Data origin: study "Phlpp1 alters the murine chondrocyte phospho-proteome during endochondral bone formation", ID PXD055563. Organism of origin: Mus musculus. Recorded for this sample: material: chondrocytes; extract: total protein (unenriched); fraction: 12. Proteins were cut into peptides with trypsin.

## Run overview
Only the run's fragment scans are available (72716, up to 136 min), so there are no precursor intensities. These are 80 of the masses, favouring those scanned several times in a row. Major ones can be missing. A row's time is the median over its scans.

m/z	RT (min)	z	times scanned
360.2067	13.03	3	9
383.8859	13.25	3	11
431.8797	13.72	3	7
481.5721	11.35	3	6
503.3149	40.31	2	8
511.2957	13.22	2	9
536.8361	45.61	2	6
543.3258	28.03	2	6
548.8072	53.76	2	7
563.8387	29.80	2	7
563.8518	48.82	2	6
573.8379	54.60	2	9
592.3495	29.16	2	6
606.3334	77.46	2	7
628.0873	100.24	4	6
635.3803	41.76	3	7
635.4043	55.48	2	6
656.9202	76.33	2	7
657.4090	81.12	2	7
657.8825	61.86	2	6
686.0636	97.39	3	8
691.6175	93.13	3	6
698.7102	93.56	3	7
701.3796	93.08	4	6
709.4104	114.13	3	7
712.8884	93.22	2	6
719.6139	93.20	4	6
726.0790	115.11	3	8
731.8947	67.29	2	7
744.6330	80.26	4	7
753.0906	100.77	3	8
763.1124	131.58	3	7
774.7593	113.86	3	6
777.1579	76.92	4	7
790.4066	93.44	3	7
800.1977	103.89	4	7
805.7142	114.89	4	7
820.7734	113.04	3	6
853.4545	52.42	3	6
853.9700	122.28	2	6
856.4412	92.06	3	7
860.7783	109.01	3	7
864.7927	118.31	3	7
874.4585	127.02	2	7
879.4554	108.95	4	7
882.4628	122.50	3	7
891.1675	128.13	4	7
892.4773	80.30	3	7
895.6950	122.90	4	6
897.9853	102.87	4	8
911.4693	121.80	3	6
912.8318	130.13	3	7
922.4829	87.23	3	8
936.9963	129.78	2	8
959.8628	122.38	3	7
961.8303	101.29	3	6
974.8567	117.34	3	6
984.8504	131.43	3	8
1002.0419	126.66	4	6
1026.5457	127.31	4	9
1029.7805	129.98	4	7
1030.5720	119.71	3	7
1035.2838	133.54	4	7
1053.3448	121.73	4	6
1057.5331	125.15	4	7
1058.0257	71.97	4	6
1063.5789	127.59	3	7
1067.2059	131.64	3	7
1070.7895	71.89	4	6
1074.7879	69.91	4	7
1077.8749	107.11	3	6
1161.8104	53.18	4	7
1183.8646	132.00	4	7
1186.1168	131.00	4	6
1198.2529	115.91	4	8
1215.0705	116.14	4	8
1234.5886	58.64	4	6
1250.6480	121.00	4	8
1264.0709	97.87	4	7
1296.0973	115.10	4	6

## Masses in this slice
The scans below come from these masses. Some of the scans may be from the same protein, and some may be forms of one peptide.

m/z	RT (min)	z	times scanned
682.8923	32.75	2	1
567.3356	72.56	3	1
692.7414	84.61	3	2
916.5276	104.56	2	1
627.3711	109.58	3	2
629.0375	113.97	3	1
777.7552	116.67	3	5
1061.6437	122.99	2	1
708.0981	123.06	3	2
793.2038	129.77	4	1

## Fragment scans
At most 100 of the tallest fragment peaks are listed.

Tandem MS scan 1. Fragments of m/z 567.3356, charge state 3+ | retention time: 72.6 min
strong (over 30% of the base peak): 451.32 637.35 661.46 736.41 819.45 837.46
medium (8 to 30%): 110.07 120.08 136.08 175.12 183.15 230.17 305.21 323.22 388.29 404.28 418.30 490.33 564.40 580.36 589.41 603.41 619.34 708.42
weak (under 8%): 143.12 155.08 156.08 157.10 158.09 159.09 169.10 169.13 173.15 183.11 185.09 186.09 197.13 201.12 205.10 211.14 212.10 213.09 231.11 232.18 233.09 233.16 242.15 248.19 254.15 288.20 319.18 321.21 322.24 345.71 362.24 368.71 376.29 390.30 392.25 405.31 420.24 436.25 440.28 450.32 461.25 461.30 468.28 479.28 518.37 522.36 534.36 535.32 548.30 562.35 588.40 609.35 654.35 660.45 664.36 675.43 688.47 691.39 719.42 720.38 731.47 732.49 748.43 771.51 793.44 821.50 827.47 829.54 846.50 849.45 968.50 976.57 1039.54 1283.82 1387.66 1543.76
Candidate: [TMTpro]-SSSAVTMAPIK[TMTpro] (0.99)
Protein: Peroxiredoxin-5, mitochondrial (Prdx5, P99029)
Explained peaks:
int. AP	169.10
int. VT-H2O	183.11
int. PI-CO	183.15
int. VT	201.12
int. TM-CO	205.10
int. PI	211.14
int. TM	233.09
whole tag	305.21
b1	392.25
y1	451.32
b2	479.28
b3-H2O	548.30
y2	564.40
a4	609.35
b4-H2O	619.34
b4	637.35
y3	661.46
a5	708.42
y4	732.49
b5	736.41
b6-H2O	819.45
b6	837.46
y5-NH3	846.50
b7	968.50
b8	1039.54

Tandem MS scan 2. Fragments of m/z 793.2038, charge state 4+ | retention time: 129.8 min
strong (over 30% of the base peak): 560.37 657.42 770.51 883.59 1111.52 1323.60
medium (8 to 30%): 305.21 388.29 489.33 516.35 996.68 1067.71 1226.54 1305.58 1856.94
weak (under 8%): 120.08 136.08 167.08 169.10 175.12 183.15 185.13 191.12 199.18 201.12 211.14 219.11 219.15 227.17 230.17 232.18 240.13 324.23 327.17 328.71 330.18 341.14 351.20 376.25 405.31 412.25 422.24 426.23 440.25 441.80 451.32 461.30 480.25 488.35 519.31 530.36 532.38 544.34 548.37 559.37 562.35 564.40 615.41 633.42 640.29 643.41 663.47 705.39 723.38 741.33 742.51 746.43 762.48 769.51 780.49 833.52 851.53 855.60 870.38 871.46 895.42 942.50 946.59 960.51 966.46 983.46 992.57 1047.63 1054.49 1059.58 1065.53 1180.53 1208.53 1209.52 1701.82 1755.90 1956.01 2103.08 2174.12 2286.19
Candidate: [TMTpro]-ALAPLLLAFVTK[TMTpro]PN[Deamidated]GALETC[Carbamidomethyl]SFAR (0.99)
Protein: Ran GTPase-activating protein 1 (Rangap1, P46061)
Explained peaks:
imm(F)	120.08
int. AP	169.10
y1	175.12
int. PL-CO	183.15
int. LA	185.13
int. AF-CO	191.12
int. LL-CO	199.18
int. VT	201.12
int. PL	211.14
int. AF	219.11
int. LL	227.17
whole tag	305.21
int. PLL	324.23
int. PN[Deamidated]GA	341.14
b1	376.25
y4	480.25
b2	489.33
int. K[TMTpro]P	530.36
a3	532.38
b3	560.37
int. VTK[TMTpro]-H2O	615.41
int. VTK[TMTpro]	633.42
y5	640.29
b4	657.42
y6	741.33
a5	742.51
int. TK[TMTpro]PN[Deamidated]	746.43
b5	770.51
int. FVTK[TMTpro]	780.49
a6	855.60
y7	870.38
b6	883.59
y8	983.46
b7	996.68
y9	1054.49
b8	1067.71
y10	1111.52
y11-H2O	1208.53
y11-NH3	1209.52
y11	1226.54
y12-H2O	1305.58
y12	1323.60
y13	1755.90
y14	1856.94
y15	1956.01
y16	2103.08
y17	2174.12

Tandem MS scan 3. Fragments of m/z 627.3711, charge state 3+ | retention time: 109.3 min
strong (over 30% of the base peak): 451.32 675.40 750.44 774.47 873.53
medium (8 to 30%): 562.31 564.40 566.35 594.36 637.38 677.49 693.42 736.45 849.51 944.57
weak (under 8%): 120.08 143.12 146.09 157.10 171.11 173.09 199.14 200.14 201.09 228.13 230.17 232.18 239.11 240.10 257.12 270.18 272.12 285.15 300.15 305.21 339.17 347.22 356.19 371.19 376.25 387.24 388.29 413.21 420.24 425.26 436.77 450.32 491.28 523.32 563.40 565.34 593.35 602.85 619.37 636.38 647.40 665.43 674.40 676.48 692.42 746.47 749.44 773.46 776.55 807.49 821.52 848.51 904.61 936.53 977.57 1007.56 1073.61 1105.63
Candidate: [TMTpro]-DAALVVAEAVADK[TMTpro] (0.99)
Protein: Ran GTPase-activating protein 1 (Rangap1, P46061)
Explained peaks:
int. VA-CO	143.12
int. VA	171.11
int. AE-CO	173.09
int. VV	199.14
int. AE	201.09
int. VVA	270.18
int. AEA	272.12
int. VAE	300.15
whole tag	305.21
int. VAEA	371.19
b1	420.24
y1	451.32
b2	491.28
b3	562.31
y2	566.35
y9-H2O^2	594.36
y3-H2O	619.37
y3	637.38
a4	647.40
b4	675.40
y4	736.45
a5	746.47
b5	774.47
y5	807.49
b6	873.53
y6	936.53
b7	944.57
y7	1007.56
b8	1073.61
Looks chimeric with: [TMTpro]-AFAVGVQQVLLK[TMTpro], 3+, precursor 627.73. Ions: b2 523.32, y2 564.40, y3 677.49, b4 693.42, b5 750.44, y4 776.55, b6 849.51, y5 904.61, b7 977.57, b8 1105.63

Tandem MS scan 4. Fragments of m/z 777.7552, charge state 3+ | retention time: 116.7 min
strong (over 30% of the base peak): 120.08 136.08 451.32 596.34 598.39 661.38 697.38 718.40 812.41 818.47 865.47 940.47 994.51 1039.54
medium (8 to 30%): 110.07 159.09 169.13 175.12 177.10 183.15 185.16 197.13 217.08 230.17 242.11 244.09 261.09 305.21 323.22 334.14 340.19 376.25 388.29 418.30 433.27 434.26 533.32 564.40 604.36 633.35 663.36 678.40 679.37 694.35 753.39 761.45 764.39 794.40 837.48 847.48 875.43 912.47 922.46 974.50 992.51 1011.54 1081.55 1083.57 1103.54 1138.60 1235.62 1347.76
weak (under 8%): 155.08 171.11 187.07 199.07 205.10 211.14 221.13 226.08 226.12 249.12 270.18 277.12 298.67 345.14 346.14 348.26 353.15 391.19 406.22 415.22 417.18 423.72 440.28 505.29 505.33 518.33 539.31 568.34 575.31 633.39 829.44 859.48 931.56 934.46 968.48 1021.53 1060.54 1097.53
Candidate: [TMTpro]-EVQGFESATFLGYFK[TMTpro] (0.99)
Protein: Gelsolin (GSN, Q3SX14, Bos taurus), a common contaminant
Explained peaks:
imm(F)	120.08
imm(Y)	136.08
whole tag	305.21
int. GFE	334.14
b1	434.26
y1	451.32
a2	505.33
b2	533.32
y2	598.39
a3	633.39
b3	661.38
b4	718.40
y3	761.45
y4	818.47
a5	837.48
b5	865.47
y5	931.56
b6	994.51
b7	1081.55
b9-H2O	1235.62

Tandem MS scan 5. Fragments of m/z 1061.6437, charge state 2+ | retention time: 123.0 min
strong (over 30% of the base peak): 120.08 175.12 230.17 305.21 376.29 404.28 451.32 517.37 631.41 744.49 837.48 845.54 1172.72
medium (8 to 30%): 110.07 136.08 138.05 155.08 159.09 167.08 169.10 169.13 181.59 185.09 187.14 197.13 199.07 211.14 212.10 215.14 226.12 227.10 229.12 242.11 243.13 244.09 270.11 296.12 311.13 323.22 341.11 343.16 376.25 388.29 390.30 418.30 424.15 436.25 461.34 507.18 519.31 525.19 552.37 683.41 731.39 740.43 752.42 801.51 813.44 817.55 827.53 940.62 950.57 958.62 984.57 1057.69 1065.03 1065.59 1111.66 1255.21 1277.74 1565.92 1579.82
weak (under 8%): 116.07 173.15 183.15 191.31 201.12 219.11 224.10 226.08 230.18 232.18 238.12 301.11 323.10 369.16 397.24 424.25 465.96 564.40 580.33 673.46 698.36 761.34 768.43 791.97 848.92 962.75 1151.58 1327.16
Candidate: [TMTpro]-VLNLTLVDLPGMTK[TMTpro] (0.99)
Protein: Dynamin-1 (Dnm1, P39053)
Explained peaks:
whole tag	305.21
a1	376.29
b1	404.28
y1	451.32
b2	517.37
y2	552.37
b3	631.41
y3	683.41
y4	740.43
b4	744.49
b5-H2O	827.53
y5	837.48
b5	845.54
b6-H2O	940.62
y6	950.57
b6	958.62
b7	1057.69
y7	1065.59
b8	1172.72
y9	1277.74

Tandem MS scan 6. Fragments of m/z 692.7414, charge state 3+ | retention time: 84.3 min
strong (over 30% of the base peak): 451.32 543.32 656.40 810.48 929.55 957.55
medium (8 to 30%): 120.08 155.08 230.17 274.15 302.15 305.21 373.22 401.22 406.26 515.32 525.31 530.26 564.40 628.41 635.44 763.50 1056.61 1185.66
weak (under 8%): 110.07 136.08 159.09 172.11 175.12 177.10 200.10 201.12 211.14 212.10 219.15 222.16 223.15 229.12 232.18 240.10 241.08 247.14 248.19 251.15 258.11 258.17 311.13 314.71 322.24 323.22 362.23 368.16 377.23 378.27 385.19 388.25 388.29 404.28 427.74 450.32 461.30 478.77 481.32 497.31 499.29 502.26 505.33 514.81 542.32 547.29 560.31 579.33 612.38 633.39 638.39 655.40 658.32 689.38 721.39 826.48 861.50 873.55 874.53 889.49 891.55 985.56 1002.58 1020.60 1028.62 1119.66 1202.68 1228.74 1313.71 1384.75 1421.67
Candidate: [TMTpro]-THLPGFVEQAGALK[TMTpro] (0.99)
Protein: Peroxiredoxin-5, mitochondrial (Prdx5, P99029)
Explained peaks:
imm(H)	110.07
imm(F)	120.08
int. PG	155.08
int. QA-CO	172.11
int. QA	200.10
int. VE-CO	201.12
int. LP	211.14
int. FV-CO	219.15
int. HL-CO	223.15
int. VE	229.12
int. EQ-H2O	240.10
int. FV	247.14
int. HL	251.15
int. EQ	258.11
int. PGF	302.15
whole tag	305.21
b4^2	377.23
a1	378.27
int. PGFV	401.22
b1	406.26
y1	451.32
a2	515.32
b2-H2O	525.31
int. PGFVE	530.26
b2	543.32
y2	564.40
a3	628.41
y3	635.44
b3-H2O	638.39
b3	656.40
int. PGFVEQ	658.32
b11^2	721.39
y5	763.50
b5	810.48
y6-NH3	874.53
y6	891.55
a6	929.55
b6	957.55
y7-H2O	1002.58
y7	1020.60
a7	1028.62
b7	1056.61
y8	1119.66
b8	1185.66
b9	1313.71
b10	1384.75

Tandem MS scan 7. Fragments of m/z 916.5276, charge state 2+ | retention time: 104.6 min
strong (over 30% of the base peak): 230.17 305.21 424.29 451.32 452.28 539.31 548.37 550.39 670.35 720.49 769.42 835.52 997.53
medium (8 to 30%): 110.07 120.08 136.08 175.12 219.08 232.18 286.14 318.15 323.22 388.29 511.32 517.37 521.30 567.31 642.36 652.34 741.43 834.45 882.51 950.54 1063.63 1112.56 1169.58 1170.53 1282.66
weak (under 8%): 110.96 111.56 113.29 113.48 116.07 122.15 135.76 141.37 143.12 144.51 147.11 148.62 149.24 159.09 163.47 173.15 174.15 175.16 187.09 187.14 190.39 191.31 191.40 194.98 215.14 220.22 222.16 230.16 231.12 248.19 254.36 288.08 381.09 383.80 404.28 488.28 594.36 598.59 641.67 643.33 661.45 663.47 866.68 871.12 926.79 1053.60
Candidate: [TMTpro]-FSMVIDN[Deamidated]GIVK[TMTpro] (0.99)
Protein: Peroxiredoxin-5, mitochondrial (Prdx5, P99029)
Explained peaks:
imm(F)	120.08
int. SM	219.08
int. MV	231.12
int. N[Deamidated]GI	286.14
int. DN[Deamidated]G	288.08
whole tag	305.21
int. SMV	318.15
a1	424.29
y1	451.32
b1	452.28
a2	511.32
b2-H2O	521.30
b2	539.31
y2	550.39
a3	642.36
b3-H2O	652.34
y3	663.47
b3	670.35
y4	720.49
a4	741.43
b4	769.42
y5	835.52
b5	882.51
y6	950.54
b6	997.53
y7	1063.63
b7	1112.56
b8	1169.58
b9	1282.66

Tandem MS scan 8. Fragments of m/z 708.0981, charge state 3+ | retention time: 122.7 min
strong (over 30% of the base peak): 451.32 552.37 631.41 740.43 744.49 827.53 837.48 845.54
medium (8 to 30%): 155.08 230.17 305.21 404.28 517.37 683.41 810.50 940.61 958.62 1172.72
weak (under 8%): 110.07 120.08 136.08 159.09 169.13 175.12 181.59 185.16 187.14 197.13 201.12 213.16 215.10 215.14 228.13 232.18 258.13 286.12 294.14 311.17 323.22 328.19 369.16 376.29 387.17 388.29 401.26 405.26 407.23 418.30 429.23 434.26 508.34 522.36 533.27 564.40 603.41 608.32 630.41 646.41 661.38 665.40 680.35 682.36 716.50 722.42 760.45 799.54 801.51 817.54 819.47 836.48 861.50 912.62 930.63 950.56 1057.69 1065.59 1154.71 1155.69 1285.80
The same neutral mass as scan 5, in a different charge state and at about the same time. The peaks in common include that scan's b8, y1, y2, y3, y4, y5, y6 and y7.
Candidate: [TMTpro]-VLNLTLVDLPGMTK[TMTpro] (0.99)
Protein: Dynamin-1 (Dnm1, P39053)
Explained peaks:
int. PG	155.08
int. LV-CO	185.16
int. LT-CO	187.14
int. LT-H2O	197.13
int. LV	213.16
int. VD	215.10
int. LT	215.14
int. LN	228.13
int. PGM	286.12
whole tag	305.21
int. LVD	328.19
a1	376.29
int. PGMT	387.17
b1	404.28
int. TLVD	429.23
y1	451.32
b2	517.37
y2	552.37
a3	603.41
b3	631.41
y3-H2O	665.40
y3	683.41
a4	716.50
y4-H2O	722.42
y4	740.43
b4	744.49
a5	817.54
y5-H2O	819.47
b5-H2O	827.53
y5	837.48
b5	845.54
a6	930.63
b6-H2O	940.61
y6	950.56
b6	958.62
b7	1057.69
y7	1065.59
b8-H2O	1154.71
b8-NH3	1155.69
b8	1172.72
b9	1285.80

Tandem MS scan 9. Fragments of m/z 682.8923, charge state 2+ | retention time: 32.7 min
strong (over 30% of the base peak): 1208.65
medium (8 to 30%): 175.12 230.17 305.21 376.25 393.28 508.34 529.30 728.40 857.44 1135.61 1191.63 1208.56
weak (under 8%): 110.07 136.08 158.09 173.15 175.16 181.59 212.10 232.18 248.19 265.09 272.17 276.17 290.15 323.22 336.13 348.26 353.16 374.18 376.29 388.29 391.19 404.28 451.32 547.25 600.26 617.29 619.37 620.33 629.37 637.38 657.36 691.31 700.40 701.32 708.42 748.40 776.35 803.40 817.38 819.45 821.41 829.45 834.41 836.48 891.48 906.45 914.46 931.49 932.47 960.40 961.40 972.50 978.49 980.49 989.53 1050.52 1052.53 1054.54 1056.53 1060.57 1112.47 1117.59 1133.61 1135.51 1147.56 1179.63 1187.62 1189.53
Candidate: [TMTpro]-AH[Oxidation]QAEGK[TMTpro] (0.90)
Protein: Peroxiredoxin-5, mitochondrial (Prdx5, P99029)
Explained peaks:
imm(H)	110.07
whole tag	305.21
a1	348.26
int. H[Oxidation]QA	353.16
b1	376.25
y1	451.32
y2	508.34
b2	529.30
y3-H2O	619.37
a3	629.37
y3	637.38
b3	657.36
a4	700.40
y4	708.42
b4	728.40
y5-NH3	819.45
a5	829.45
y5	836.48
b5	857.44
b6	914.46
y6-NH3	972.50
y6	989.53

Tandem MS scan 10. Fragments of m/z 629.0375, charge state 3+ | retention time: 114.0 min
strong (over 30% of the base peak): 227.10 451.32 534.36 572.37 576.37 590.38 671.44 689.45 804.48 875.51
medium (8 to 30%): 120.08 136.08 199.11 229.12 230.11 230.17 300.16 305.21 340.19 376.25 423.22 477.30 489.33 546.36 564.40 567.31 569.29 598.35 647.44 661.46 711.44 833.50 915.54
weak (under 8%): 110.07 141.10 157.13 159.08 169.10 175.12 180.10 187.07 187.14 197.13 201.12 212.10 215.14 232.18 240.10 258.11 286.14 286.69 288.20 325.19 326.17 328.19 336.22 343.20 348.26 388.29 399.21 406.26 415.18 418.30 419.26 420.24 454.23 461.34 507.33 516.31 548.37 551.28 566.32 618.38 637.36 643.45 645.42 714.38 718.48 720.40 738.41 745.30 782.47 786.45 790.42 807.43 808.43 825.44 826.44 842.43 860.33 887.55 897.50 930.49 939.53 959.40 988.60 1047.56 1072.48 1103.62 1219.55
Candidate: [TMTpro]-TAVLDAIDALM[Oxidation]K[TMTpro] (0.99)
Protein: Ran GTPase-activating protein 1 (Rangap1, P46061)
Explained peaks:
int. LDA	300.16
whole tag	305.21
int. VLD	328.19
b1	406.26
int. DAID	415.18
y1	451.32
b2	477.30
y2-CH4SO	534.36
a3	548.37
b3	576.37
y2	598.35
y3-CH4SO	647.44
a4	661.46
b4-H2O	671.44
b4	689.45
y3	711.44
y4-CH4SO	718.48
y4	782.47
b5	804.48
y5-CH4SO	833.50
b6	875.51
y5	897.50
b7	988.60
b8	1103.62

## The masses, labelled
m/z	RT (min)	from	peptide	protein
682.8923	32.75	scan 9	[TMTpro]-AH[Oxidation]QAEGK[TMTpro]	Prdx5
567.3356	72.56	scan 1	[TMTpro]-SSSAVTMAPIK[TMTpro]	Prdx5
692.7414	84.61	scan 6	[TMTpro]-THLPGFVEQAGALK[TMTpro]	Prdx5
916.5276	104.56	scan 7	[TMTpro]-FSMVIDN[Deamidated]GIVK[TMTpro]	Prdx5
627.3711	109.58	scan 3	[TMTpro]-DAALVVAEAVADK[TMTpro]	Rangap1
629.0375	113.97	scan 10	[TMTpro]-TAVLDAIDALM[Oxidation]K[TMTpro]	Rangap1
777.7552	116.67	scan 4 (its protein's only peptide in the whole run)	[TMTpro]-EVQGFESATFLGYFK[TMTpro]	GSN of Bos taurus, a contaminant (rests on one peptide)
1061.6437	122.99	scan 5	[TMTpro]-VLNLTLVDLPGMTK[TMTpro]	Dnm1
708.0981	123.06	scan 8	[TMTpro]-VLNLTLVDLPGMTK[TMTpro]	Dnm1
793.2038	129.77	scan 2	[TMTpro]-ALAPLLLAFVTK[TMTpro]PN[Deamidated]GALETC[Carbamidomethyl]SFAR	Rangap1

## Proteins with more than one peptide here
- Scans 1, 6, 7 and 9: 4 peptides of Peroxiredoxin-5, mitochondrial (Prdx5, P99029). These scans cover residues 43-53, 99-112, 136-142 and 177-187 of its 210 residues.
- Scans 2, 3 and 10: 3 peptides of Ran GTPase-activating protein 1 (Rangap1, P46061). These scans cover residues 308-320, 490-501 and 556-579 of its 589 residues.